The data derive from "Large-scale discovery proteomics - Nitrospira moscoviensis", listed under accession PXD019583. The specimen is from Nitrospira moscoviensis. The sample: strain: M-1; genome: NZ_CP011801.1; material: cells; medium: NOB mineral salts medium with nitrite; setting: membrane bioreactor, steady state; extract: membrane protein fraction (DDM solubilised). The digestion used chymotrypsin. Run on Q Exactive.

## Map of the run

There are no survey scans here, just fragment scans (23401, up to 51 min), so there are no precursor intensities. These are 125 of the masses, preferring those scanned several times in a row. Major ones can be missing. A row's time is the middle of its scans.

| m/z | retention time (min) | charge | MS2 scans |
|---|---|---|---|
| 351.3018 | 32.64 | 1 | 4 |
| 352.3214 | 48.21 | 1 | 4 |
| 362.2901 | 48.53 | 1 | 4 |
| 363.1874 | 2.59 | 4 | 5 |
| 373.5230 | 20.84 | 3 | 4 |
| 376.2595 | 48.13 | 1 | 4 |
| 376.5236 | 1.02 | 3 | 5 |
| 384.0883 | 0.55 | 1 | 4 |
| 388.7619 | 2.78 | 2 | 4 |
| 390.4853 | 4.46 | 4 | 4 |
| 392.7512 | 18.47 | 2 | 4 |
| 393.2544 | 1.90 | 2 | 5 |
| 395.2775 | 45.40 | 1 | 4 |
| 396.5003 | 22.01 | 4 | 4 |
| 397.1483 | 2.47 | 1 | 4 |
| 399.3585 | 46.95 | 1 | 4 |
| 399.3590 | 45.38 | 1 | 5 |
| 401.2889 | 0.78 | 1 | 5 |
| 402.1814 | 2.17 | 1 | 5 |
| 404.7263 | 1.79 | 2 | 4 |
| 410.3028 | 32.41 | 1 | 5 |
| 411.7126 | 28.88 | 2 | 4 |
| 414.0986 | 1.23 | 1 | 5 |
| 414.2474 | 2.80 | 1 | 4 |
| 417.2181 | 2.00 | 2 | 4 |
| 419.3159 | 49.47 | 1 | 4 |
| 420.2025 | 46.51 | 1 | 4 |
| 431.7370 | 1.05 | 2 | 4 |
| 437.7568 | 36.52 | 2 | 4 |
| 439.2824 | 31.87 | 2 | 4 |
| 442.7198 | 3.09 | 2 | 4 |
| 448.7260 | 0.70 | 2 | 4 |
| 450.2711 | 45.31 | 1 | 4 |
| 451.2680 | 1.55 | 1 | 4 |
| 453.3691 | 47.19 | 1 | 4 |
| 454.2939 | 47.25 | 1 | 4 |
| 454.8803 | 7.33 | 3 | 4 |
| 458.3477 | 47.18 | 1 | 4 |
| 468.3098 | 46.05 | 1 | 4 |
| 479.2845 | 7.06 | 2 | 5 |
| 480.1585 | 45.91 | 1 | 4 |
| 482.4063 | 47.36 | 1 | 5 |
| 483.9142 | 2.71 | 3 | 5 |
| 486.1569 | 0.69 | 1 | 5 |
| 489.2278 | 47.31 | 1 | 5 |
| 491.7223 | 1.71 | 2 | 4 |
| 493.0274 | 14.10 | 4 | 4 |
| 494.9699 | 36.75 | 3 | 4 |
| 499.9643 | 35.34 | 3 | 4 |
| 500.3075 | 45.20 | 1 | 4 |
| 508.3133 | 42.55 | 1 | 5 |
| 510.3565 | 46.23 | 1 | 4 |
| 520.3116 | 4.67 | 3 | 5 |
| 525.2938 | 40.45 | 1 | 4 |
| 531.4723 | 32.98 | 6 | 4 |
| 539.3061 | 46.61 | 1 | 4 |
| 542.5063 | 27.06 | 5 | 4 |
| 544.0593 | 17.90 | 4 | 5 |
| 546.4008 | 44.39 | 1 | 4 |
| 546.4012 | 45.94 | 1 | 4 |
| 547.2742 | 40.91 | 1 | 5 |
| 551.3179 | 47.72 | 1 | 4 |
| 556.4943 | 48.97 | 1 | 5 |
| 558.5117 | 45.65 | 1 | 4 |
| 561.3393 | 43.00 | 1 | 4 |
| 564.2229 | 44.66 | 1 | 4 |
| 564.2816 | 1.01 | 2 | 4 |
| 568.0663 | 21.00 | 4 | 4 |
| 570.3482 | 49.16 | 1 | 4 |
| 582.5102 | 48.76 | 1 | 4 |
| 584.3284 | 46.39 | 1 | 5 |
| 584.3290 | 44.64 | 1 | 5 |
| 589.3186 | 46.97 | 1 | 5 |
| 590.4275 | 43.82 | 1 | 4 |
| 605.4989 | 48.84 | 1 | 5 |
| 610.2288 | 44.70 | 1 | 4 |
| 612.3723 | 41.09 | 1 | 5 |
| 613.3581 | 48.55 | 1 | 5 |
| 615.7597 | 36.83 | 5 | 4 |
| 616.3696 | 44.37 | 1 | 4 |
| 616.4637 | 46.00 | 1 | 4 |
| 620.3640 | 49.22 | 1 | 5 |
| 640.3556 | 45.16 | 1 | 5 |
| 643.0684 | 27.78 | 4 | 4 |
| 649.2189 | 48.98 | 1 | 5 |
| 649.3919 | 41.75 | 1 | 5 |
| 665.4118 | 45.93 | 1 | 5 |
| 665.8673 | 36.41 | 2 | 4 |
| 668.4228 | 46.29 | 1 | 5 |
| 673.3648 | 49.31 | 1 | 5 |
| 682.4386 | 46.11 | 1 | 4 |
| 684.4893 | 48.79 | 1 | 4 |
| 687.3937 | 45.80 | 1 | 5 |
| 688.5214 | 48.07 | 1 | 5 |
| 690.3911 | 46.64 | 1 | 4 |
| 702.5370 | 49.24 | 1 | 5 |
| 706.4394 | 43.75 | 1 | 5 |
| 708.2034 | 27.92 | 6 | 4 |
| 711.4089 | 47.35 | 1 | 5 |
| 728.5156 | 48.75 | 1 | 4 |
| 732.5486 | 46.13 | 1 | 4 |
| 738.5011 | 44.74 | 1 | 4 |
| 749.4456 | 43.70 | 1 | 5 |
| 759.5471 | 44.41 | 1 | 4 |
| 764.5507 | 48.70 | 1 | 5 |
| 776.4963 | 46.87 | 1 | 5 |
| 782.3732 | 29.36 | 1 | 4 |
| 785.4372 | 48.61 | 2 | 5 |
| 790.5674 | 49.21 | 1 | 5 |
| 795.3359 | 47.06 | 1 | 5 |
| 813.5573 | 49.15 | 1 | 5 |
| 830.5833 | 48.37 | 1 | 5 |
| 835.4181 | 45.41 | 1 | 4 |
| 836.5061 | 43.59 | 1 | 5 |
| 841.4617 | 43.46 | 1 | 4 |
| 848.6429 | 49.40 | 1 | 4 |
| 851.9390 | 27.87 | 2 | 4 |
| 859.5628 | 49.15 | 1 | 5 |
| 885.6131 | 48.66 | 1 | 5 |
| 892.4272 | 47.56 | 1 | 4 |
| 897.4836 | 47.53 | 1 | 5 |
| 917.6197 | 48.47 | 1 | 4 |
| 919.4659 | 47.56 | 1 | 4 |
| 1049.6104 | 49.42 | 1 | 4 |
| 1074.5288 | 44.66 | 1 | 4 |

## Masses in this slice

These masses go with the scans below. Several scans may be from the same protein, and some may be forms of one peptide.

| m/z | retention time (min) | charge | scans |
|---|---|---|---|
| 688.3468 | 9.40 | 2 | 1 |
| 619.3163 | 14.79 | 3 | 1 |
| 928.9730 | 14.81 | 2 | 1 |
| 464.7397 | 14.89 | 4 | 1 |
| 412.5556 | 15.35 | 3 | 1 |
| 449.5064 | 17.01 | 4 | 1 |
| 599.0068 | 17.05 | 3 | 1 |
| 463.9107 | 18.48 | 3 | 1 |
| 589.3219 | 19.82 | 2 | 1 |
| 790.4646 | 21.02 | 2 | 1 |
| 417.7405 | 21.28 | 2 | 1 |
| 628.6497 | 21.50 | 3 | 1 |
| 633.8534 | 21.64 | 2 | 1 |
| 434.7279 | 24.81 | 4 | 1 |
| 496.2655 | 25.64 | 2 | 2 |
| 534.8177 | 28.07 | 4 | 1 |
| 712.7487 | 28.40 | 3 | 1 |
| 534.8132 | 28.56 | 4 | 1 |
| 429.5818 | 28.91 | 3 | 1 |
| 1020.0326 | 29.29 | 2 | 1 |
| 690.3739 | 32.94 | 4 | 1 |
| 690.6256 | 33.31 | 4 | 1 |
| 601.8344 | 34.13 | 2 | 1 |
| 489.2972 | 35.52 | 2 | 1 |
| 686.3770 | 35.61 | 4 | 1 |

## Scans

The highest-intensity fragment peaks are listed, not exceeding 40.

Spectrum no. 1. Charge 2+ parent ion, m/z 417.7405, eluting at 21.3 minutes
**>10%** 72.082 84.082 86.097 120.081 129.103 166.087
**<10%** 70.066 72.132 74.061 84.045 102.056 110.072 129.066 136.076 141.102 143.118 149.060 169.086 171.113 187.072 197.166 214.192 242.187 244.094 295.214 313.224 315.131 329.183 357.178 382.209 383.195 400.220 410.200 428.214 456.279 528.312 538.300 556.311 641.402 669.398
Match: KLAGEGLF
Confidence: 0.95
Protein: Small ribosomal subunit protein bS21 (rpsU, A0A0K2GJ41)
Peak annotations: 166.087: y1, 242.187: b2, 313.224: b3, 556.311: b6, 669.398: b7, 295.214: b3-H2O, 538.300: b6-H2O, 214.192: a2, 528.312: a6, 641.402: a7, 129.066: int(AG), 143.118: int(GL-CO), 171.113: int(GL), 187.072: int(GE), 244.094: int(GEG), 315.131: int(AGEG), 357.178: int(GEGL), 84.045: imm(E-H2O), 84.082: imm(K-NH3), 86.097: imm(L/I), 102.056: imm(E), 120.081: imm(F)

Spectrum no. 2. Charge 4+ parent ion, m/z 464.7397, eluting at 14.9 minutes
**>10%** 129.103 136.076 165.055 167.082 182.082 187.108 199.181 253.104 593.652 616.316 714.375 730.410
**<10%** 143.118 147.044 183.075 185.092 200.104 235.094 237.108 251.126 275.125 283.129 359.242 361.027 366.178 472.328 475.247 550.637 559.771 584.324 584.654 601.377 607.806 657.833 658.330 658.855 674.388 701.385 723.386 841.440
Match: ILDHHQETRTITQTY
Confidence: 0.90
Protein: Transporter (NITMOv2_1616, A0A0K2GAS0)
Peak annotations: 182.082: y1, 283.129: y2, 616.316: b5, 723.386: b12++, 607.806: b10-NH3++, 714.375: b12-H2O++, 199.181: a2, 366.178: int(LDH), 136.076: imm(Y)

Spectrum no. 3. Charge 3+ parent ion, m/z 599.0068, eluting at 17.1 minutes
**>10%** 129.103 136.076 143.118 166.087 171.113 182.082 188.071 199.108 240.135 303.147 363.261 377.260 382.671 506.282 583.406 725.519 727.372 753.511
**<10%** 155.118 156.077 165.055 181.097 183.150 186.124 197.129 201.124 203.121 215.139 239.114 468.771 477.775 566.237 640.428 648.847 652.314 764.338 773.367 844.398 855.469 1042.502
Match: RLKGKGLPTAAGGHGDLF
Confidence: 0.90
Protein: Chaperone protein DnaJ (dnaJ, A0A0K2GHP4)
Peak annotations: 166.087: y1, 773.367: y8, 844.398: y9, 1042.502: y11, 583.406: b5, 640.428: b6, 753.511: b7, 377.260: b7++, 725.519: a7

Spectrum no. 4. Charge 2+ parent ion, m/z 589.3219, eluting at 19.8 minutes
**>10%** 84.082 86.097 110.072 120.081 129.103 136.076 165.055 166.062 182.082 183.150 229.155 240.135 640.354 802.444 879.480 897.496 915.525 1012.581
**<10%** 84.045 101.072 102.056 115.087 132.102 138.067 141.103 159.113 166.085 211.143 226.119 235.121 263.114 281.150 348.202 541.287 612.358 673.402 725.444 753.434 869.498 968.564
Match: GRGNVGVIGSVY
Confidence: 0.90
Protein: Transporter (NITMOv2_1616, A0A0K2GAS0)
Peak annotations: 182.082: y1, 281.150: y2, 541.287: b6, 640.354: b7, 753.434: b8, 897.496: b10, 879.480: b10-H2O, 612.358: a7, 725.444: a8, 869.498: a10, 86.097: imm(L/I), 136.076: imm(Y)

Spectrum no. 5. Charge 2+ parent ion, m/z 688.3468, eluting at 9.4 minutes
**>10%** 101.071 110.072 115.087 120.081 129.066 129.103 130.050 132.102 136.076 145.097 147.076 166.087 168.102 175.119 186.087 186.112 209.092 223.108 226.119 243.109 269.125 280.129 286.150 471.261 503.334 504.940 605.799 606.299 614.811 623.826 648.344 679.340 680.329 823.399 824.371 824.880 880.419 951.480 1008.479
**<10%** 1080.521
Match: ERARQQAGAGAGGF
Confidence: 0.90
Protein: Chaperone protein DnaJ (dnaJ, A0A0K2GHP4)
Peak annotations: 166.087: y1, 223.108: y2, 280.129: y3, 623.826: y13++, 286.150: b2, 605.799: b13++, 269.125: b2-NH3, 951.480: b9-NH3, 679.340: parent-H2O++, 186.087: int(GAG), 243.109: int(GAGG), 101.071: imm(Q), 120.081: imm(F), 606.299: b13++ iso1

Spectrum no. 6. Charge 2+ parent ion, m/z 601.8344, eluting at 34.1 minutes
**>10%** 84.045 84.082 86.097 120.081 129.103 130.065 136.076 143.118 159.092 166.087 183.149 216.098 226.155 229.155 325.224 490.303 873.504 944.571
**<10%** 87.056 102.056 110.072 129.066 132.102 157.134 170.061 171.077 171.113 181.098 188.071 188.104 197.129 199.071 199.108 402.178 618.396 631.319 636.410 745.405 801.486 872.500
Match: TNWPTLPKVF
Confidence: 0.65
Protein: Glutaredoxin (grxD, A0A0K2GHQ0), if the peptide is right
Peak annotations: 166.087: y1, 490.303: y4, 801.486: y7, 216.098: b2, 402.178: b3, 199.071: b2-NH3, 188.104: a2, 171.113: int(PT-CO), 181.098: int(PT-H2O), 199.108: int(PT), 226.155: int(PK), 325.224: int(PKV), 636.410: int(PTLPKV), 84.082: imm(K-NH3), 86.097: imm(L/I), 87.056: imm(N), 120.081: imm(F), 159.092: imm(W)

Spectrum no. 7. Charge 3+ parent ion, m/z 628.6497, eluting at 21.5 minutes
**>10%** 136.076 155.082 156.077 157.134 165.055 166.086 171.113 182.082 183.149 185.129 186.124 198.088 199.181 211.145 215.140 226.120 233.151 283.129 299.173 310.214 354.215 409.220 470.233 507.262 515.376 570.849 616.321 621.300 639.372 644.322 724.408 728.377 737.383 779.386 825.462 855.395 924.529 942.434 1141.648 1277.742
Match: (fo)-ILDHHQETRTITQTY
Confidence: 0.40
Protein: Transporter (NITMOv2_1616, A0A0K2GAS0), if the peptide is right
Peak annotations: 182.082: y1, 283.129: y2, 507.262: b4, 644.322: b5, 737.383: b12++, 728.377: b12-H2O++, 136.076: imm(Y)

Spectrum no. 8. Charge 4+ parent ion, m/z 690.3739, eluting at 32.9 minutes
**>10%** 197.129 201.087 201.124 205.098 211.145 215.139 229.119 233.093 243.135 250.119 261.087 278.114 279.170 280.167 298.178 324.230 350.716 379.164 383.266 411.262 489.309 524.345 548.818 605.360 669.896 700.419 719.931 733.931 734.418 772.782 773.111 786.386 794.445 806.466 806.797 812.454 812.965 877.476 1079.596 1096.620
Match: NYTPM(ox)RLLEGTSGIIPAIDQAGRRL
Confidence: 0.90
Protein: Transporter (NITMOv2_1616, A0A0K2GAS0)
Peak annotations: 700.419: y6, 350.716: y6++, 1096.620: y10, 548.818: y10++, 605.360: y11++, 733.931: y14++, 812.965: y16++, 877.476: y17++, 278.114: b2, 379.164: b3, 1079.596: y10-NH3, 261.087: b2-NH3, 250.119: a2, 324.230: int(IIP)

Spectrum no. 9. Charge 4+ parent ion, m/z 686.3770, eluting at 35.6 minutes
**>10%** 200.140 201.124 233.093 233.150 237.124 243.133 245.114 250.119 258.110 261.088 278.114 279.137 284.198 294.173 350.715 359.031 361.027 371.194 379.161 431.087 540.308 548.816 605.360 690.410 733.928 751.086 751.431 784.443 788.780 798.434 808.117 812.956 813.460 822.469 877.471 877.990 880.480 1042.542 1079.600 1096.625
Compared with scan 8, this peptide measures about 15.99 Da lighter. The peaks in common include that scan's b2, b3, y6++, y10, y10++, y11++, y14++ and y16++.
Match: NYTPMRLLEGTSGIIPAIDQAGRRL
Confidence: 0.90
Protein: Transporter (NITMOv2_1616, A0A0K2GAS0)
Peak annotations: 350.715: y6++, 1096.625: y10, 548.816: y10++, 605.360: y11++, 690.410: y13++, 733.928: y14++, 784.443: y15++, 812.956: y16++, 788.780: y22+++, 822.469: y23+++, 278.114: b2, 379.161: b3, 1079.600: y10-NH3, 540.308: y10-NH3++, 261.088: b2-NH3, 250.119: a2, 243.133: int(LE), 284.198: int(GII), 813.460: y16++ iso1

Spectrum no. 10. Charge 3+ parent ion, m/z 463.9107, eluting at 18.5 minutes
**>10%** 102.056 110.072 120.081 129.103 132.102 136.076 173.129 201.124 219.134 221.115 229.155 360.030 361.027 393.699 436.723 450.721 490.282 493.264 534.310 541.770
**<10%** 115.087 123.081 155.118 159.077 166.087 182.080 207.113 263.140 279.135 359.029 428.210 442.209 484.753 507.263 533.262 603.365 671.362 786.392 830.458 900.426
Match: RYLTHDNISASL
Confidence: 0.99
Protein: Transporter (NITMOv2_1616, A0A0K2GAS0)
Peak annotations: 132.102: y1, 219.134: y2, 490.282: y5, 534.310: b4, 671.362: b5, 786.392: b6, 393.699: b6++, 900.426: b7, 450.721: b7++, 507.263: b8++, 201.124: y2-H2O, 442.209: b7-NH3++, 541.770: b9-H2O++, 159.077: int(SA), 110.072: imm(H), 136.076: imm(Y)

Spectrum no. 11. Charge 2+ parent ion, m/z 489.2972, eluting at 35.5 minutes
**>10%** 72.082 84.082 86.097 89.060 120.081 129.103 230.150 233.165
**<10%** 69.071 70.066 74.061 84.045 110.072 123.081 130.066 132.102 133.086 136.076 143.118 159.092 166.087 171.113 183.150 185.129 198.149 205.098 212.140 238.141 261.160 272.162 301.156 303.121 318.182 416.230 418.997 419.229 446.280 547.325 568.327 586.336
Match: IFGITKWL
Confidence: 0.70
Protein: Transporter (NITMOv2_1616, A0A0K2GAS0), if the peptide is right
Peak annotations: 132.102: y1, 446.280: y3, 547.325: y4, 261.160: b2, 318.182: b3, 233.165: a2, 143.118: int(GI-CO), 171.113: int(GI), 205.098: int(FG), 212.140: int(TK-H2O), 230.150: int(TK), 272.162: int(GIT), 416.230: int(TKW), 419.229: int(FGIT), 74.061: imm(T), 84.082: imm(K-NH3), 86.097: imm(L/I), 120.081: imm(F), 159.092: imm(W)

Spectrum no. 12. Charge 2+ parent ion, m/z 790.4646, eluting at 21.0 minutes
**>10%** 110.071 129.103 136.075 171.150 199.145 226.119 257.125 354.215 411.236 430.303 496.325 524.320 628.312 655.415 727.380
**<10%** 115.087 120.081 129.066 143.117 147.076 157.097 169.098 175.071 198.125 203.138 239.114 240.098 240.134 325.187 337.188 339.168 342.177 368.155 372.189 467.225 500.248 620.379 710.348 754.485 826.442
Match: VVVGSQQQVPQKGLL
Confidence: 0.90
Protein: Transporter (NITMOv2_1616, A0A0K2GAS0)
Peak annotations: 430.303: y4, 655.415: y6, 754.485: y7, 199.145: b2, 826.442: b8, 171.150: a2, 129.103: int(VG-CO), 157.097: int(VG), 198.125: int(PQ-CO), 226.119: int(PQ), 257.125: int(QQ), 325.187: int(QVP), 354.215: int(PQK), 372.189: int(VGSQ), 411.236: int(PQKG), 524.320: int(PQKGL)

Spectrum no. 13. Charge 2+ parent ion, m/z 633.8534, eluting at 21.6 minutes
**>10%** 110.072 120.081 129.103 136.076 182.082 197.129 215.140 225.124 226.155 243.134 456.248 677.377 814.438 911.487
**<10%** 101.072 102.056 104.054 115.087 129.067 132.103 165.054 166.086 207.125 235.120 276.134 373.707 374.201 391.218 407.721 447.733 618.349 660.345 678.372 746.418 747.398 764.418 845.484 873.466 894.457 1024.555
Match: ELIPHRLNQF
Confidence: 0.99
Protein: Transporter (NITMOv2_1616, A0A0K2GAS0)
Peak annotations: 166.086: y1, 677.377: y5, 814.438: y6, 407.721: y6++, 911.487: y7, 456.248: y7++, 243.134: b2, 276.134: y2-H2O, 660.345: y5-NH3, 894.457: y7-NH3, 447.733: y7-NH3++, 225.124: b2-H2O, 102.056: a1, 215.140: a2, 207.125: int(PH-CO), 235.120: int(PH), 391.218: int(PHR), 618.349: int(PHRLN), 101.072: imm(Q), 110.072: imm(H), 120.081: imm(F)

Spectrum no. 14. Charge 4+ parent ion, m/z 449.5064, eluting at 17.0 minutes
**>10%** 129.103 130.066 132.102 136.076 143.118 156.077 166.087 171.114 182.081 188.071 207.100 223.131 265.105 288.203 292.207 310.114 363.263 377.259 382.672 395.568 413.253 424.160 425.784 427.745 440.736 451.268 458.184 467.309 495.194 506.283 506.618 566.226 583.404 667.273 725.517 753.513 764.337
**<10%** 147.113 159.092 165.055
Same neutral mass as scan 3, at another charge and at about the same time. Recurring here: that scan's b5, b7, b7++ and y1.
Match: RLKGKGLPTAAGGHGDLF
Confidence: 0.90
Protein: Chaperone protein DnaJ (dnaJ, A0A0K2GHP4)
Peak annotations: 166.087: y1, 583.404: b5, 292.207: b5++, 753.513: b7, 377.259: b7++, 425.784: b8++, 506.283: b16+++, 467.309: b9-H2O++, 725.517: a7, 310.114: int(HGD), 506.618: b16+++ iso1

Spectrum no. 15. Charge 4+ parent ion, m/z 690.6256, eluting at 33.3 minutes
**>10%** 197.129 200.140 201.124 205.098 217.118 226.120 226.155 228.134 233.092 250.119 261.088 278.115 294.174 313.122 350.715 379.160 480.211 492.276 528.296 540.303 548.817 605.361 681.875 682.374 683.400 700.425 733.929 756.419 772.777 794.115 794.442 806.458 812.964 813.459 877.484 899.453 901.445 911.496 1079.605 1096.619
Match: NYTPM(ox)RLLEGTSGIIPAIDQAGRRL picked at isotope +1
Confidence: 0.90
Protein: Transporter (NITMOv2_1616, A0A0K2GAS0)
Peak annotations: 700.425: y6, 350.715: y6++, 1096.619: y10, 548.817: y10++, 605.361: y11++, 733.929: y14++, 812.964: y16++, 877.484: y17++, 794.115: y22+++, 278.115: b2, 379.160: b3, 683.400: y6-NH3, 1079.605: y10-NH3, 540.303: y10-NH3++, 261.088: b2-NH3, 250.119: a2, 813.459: y16++ iso1

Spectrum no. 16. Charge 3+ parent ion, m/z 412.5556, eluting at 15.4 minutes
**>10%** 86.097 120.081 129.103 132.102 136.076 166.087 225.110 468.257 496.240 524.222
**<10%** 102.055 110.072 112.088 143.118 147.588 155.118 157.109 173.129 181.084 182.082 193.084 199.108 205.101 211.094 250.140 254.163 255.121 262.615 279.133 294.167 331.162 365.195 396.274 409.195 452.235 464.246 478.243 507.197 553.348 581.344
Match: RHDDPRVDLL
Confidence: 0.99
Protein: Chaperone protein DnaJ (dnaJ, A0A0K2GHP4)
Peak annotations: 132.102: y1, 294.167: b2, 147.588: b2++, 409.195: b3, 205.101: b3++, 524.222: b4, 262.615: b4++, 496.240: b8++, 507.197: b4-NH3, 254.163: int(PR), 468.257: int(DPRV), 581.344: int(PRVDL), 86.097: imm(L/I), 110.072: imm(H), 112.088: imm(R-NH3)

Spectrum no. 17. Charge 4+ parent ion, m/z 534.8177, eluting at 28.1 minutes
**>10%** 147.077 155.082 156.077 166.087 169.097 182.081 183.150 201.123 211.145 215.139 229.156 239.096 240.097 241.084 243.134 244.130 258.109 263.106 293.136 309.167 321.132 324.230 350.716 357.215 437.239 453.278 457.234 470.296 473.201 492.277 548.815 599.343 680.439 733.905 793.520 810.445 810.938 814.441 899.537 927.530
Match: RLLEGTSGIIPAIDQAGRRL
Confidence: 0.55
Other contenders: ATIALTVLVGFLSTYRILGQ, 0.10
Different peptides fit this precursor.
Protein: Transporter (NITMOv2_1616, A0A0K2GAS0), if the peptide is right
Peak annotations for the leading candidate: 350.716: y6++, 548.815: y10++, 814.441: b8, 927.530: b9, 899.537: a9

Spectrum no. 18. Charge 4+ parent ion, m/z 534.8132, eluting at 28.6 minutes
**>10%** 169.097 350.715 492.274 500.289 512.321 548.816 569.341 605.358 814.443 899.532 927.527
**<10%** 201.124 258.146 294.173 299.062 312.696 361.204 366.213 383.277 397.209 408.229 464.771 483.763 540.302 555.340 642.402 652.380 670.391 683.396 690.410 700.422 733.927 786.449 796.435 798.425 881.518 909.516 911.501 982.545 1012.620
Against scan 9, this peptide measures about 606.26 Da lighter. Recurring here: scan 9's y6++, y10++, y11++, y13++ and y14++.
Match: RLLEGTSGIIPAIDQAGRRL
Confidence: 0.99
Protein: Transporter (NITMOv2_1616, A0A0K2GAS0)
Peak annotations: 700.422: y6, 350.715: y6++, 408.229: y7++, 464.771: y8++, 500.289: y9++, 548.816: y10++, 366.213: y10+++, 605.358: y11++, 690.410: y13++, 733.927: y14++, 383.277: b3, 512.321: b4, 569.341: b5, 670.391: b6, 814.443: b8, 927.527: b9, 555.340: y5-NH3, 683.396: y6-NH3, 798.425: y7-NH3, 911.501: y8-NH3, 982.545: y9-NH3, 540.302: y10-NH3++, 652.380: b6-H2O, 796.435: b8-H2O, 909.516: b9-H2O, 786.449: a8, 899.532: a9, 169.097: int(PA), 258.146: int(SGI), 397.209: int(PAID)

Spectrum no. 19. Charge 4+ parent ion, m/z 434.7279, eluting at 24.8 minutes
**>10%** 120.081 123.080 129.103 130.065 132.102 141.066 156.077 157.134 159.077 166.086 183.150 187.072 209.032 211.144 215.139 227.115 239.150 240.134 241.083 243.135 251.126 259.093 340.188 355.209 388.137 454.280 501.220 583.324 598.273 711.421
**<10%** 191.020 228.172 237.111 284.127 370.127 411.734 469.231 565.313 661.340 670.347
Match: ADPIEEEIQKEVKAH
Confidence: 0.99
Protein: Glutaredoxin (grxD, A0A0K2GHQ0)
Peak annotations: 156.077: y1, 227.115: y2, 355.209: y3, 454.280: y4, 583.324: y5, 711.421: y6, 670.347: y11++, 187.072: b2, 284.127: b3, 565.313: y5-H2O, 411.734: y7-NH3++, 661.340: y11-H2O++, 159.077: a2, 340.188: int(PIE), 370.127: int(EEE-H2O), 388.137: int(EEE), 469.231: int(PIEE), 501.220: int(IEEE), 598.273: int(PIEEE)

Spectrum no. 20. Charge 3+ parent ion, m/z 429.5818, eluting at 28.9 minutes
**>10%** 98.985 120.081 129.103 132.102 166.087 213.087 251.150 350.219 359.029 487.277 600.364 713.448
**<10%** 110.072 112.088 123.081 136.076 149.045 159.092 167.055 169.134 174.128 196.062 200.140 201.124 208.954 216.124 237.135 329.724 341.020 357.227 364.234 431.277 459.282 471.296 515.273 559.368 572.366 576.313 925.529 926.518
Match: LHVHILPDPVF
Confidence: 0.98
Protein: Chaperone protein DnaJ (dnaJ, A0A0K2GHP4)
Peak annotations: 166.087: y1, 251.150: b2, 350.219: b3, 487.277: b4, 600.364: b5, 713.448: b6, 357.227: b6++, 925.529: b8, 459.282: a4, 572.366: a5, 213.087: int(PD), 237.135: int(HV), 364.234: int(HIL), 110.072: imm(H), 120.081: imm(F)

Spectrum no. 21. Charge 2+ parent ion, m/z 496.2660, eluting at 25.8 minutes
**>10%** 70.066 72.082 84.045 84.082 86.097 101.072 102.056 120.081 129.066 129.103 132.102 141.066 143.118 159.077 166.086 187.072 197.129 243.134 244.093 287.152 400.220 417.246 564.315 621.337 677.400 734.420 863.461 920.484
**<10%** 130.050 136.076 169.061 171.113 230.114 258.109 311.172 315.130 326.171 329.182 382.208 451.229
Match: AGEGLFREL
Confidence: 0.99
Protein: Small ribosomal subunit protein bS21 (rpsU, A0A0K2GJ41)
Peak annotations: 132.102: y1, 417.246: y3, 564.315: y4, 677.400: y5, 734.420: y6, 863.461: y7, 920.484: y8, 129.066: b2, 258.109: b3, 315.130: b4, 243.134: y2-H2O, 400.220: y3-NH3, 101.072: a2, 230.114: a3, 143.118: int(GL-CO), 159.077: int(GE-CO), 169.061: int(GE-H2O), 171.113: int(GL), 187.072: int(GE), 244.093: int(GEG), 84.045: imm(E-H2O), 86.097: imm(L/I), 102.056: imm(E), 120.081: imm(F)

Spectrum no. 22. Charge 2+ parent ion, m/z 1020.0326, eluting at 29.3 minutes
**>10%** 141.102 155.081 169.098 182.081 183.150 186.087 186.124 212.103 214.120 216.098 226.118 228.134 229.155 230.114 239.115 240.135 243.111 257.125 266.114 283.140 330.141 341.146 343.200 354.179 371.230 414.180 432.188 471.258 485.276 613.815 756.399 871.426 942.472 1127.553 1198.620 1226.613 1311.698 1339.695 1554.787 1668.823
Match: EASQRLADAANVISQNPAAL
Confidence: 0.90
Protein: Protein QmcA (NITMOv2_0375, A0A0K2G754)
Peak annotations: 371.230: y4, 485.276: y5, 756.399: b7, 871.426: b8, 942.472: b9, 1127.553: b11, 1226.613: b12, 613.815: b12++, 1339.695: b13, 1554.787: b15, 1668.823: b16, 1198.620: a12, 1311.698: a13, 240.135: int(PAA), 257.125: int(AAN), 283.140: int(NPA), 330.141: int(SQN), 354.179: int(NPAA)

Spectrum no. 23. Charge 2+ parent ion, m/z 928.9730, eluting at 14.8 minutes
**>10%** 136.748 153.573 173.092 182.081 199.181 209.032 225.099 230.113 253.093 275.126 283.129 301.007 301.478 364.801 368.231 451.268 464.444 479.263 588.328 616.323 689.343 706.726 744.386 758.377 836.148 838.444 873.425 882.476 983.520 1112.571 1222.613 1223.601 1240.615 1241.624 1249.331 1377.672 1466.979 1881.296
Match: ILDHHQETRTITQTY picked at isotope +1
Confidence: 0.99
Protein: Transporter (NITMOv2_1616, A0A0K2GAS0)
Peak annotations: 182.081: y1, 283.129: y2, 882.476: y7, 983.520: y8, 1112.571: y9, 1240.615: y10, 1377.672: y11, 689.343: y11++, 479.263: b4, 616.323: b5, 744.386: b6, 873.425: b7, 1222.613: y10-H2O, 1223.601: y10-NH3, 199.181: a2, 451.268: a4, 588.328: a5, 225.099: int(DH-CO), 230.113: int(TQ), 253.093: int(DH), 275.126: int(HH), 1241.624: y10 iso1

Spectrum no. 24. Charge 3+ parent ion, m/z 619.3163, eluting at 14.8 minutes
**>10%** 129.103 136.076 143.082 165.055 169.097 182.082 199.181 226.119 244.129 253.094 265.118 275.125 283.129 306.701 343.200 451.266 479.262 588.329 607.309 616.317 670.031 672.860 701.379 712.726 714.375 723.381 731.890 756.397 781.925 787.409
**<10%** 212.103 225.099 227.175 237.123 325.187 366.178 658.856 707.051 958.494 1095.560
The same neutral mass as scan 2, in a different charge state and at about the same time. Shared peaks include scan 2's b5, b12++, y1 and y2.
Match: ILDHHQETRTITQTY
Confidence: 0.99
Protein: Transporter (NITMOv2_1616, A0A0K2GAS0)
Peak annotations: 182.082: y1, 283.129: y2, 227.175: b2, 479.262: b4, 616.317: b5, 672.860: b11++, 723.381: b12++, 787.409: b13++, 265.118: y2-H2O, 607.309: y5-H2O, 714.375: b12-H2O++, 199.181: a2, 451.266: a4, 588.329: a5, 225.099: int(DH-CO), 253.094: int(DH), 275.125: int(HH), 325.187: int(ITQ-H2O), 343.200: int(ITQ), 366.178: int(LDH), 136.076: imm(Y)

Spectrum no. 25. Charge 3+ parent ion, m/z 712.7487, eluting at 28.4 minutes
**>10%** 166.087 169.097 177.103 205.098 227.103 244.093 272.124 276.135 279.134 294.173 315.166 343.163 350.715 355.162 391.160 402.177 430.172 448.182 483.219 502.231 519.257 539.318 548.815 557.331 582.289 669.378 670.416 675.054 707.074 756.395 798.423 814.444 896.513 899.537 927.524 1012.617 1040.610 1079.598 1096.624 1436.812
Same neutral mass as scan 18, in a different charge state and at about the same time. Recurring here: that scan's b8, b9, y6++ and y10++.
Match: RLLEGTSGIIPAIDQAGRRL
Confidence: 0.60
Protein: Transporter (NITMOv2_1616, A0A0K2GAS0), if the peptide is right
Peak annotations: 350.715: y6++, 1096.624: y10, 548.815: y10++, 814.444: b8, 927.524: b9, 1040.610: b10, 1436.812: b14, 798.423: y7-NH3, 1079.598: y10-NH3, 899.537: a9, 1012.617: a10, 707.074: parent-NH3+++

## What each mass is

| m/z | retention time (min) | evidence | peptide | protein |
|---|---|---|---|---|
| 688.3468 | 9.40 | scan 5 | ERARQQAGAGAGGF | dnaJ |
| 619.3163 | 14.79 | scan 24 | ILDHHQETRTITQTY | Transporter (A0A0K2GAS0) |
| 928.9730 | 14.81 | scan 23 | ILDHHQETRTITQTY picked at isotope +1 | Transporter (A0A0K2GAS0) |
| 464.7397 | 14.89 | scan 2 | ILDHHQETRTITQTY | Transporter (A0A0K2GAS0) |
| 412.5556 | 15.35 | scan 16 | RHDDPRVDLL | dnaJ |
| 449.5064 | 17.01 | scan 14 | RLKGKGLPTAAGGHGDLF | dnaJ |
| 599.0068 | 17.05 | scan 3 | RLKGKGLPTAAGGHGDLF | dnaJ |
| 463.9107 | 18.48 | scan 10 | RYLTHDNISASL | Transporter (A0A0K2GAS0) |
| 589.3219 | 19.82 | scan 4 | GRGNVGVIGSVY | Transporter (A0A0K2GAS0) |
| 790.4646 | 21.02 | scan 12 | VVVGSQQQVPQKGLL | Transporter (A0A0K2GAS0) |
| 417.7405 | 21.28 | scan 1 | KLAGEGLF | rpsU |
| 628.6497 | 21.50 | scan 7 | (fo)-ILDHHQETRTITQTY (only a guess) | Transporter (A0A0K2GAS0), if the peptide is right |
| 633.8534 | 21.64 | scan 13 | ELIPHRLNQF | Transporter (A0A0K2GAS0) |
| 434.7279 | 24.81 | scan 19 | ADPIEEEIQKEVKAH | grxD |
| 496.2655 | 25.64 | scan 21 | AGEGLFREL | rpsU |
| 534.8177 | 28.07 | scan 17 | RLLEGTSGIIPAIDQAGRRL (uncertain) | Transporter (A0A0K2GAS0), if the peptide is right |
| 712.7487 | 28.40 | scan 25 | RLLEGTSGIIPAIDQAGRRL (uncertain) | Transporter (A0A0K2GAS0), if the peptide is right |
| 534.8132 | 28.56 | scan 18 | RLLEGTSGIIPAIDQAGRRL | Transporter (A0A0K2GAS0) |
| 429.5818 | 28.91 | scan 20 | LHVHILPDPVF | dnaJ |
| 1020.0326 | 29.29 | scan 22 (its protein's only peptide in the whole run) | EASQRLADAANVISQNPAAL | Protein QmcA (A0A0K2G754) (rests on one peptide) |
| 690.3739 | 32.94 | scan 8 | NYTPM(ox)RLLEGTSGIIPAIDQAGRRL | Transporter (A0A0K2GAS0) |
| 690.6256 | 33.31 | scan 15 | NYTPM(ox)RLLEGTSGIIPAIDQAGRRL picked at isotope +1 | Transporter (A0A0K2GAS0) |
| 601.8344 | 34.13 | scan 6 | TNWPTLPKVF (uncertain) | grxD, if the peptide is right |
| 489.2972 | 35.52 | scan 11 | IFGITKWL (uncertain) | Transporter (A0A0K2GAS0), if the peptide is right |
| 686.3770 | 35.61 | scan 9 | NYTPMRLLEGTSGIIPAIDQAGRRL | Transporter (A0A0K2GAS0) |

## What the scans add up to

- Scans 1 and 21: 2 peptides of Small ribosomal subunit protein bS21 (rpsU, A0A0K2GJ41). These scans cover residues 20-30 of its 64 residues.
- Scans 2, 4, 8, 9, 10, 12, 13, 15, 18, 23 and 24: 7 peptides of Transporter (NITMOv2_1616, A0A0K2GAS0). These scans cover residues 36-50, 57-96, 195-206, 210-219 and 263-274 of its 361 residues. Scans 7, 11, 17 and 25 may belong here too.
- Scans 3, 5, 14, 16 and 20: 4 peptides of Chaperone protein DnaJ (dnaJ, A0A0K2GHP4). These scans cover residues 84-97, 229-239, 287-304 and 330-339 of its 345 residues.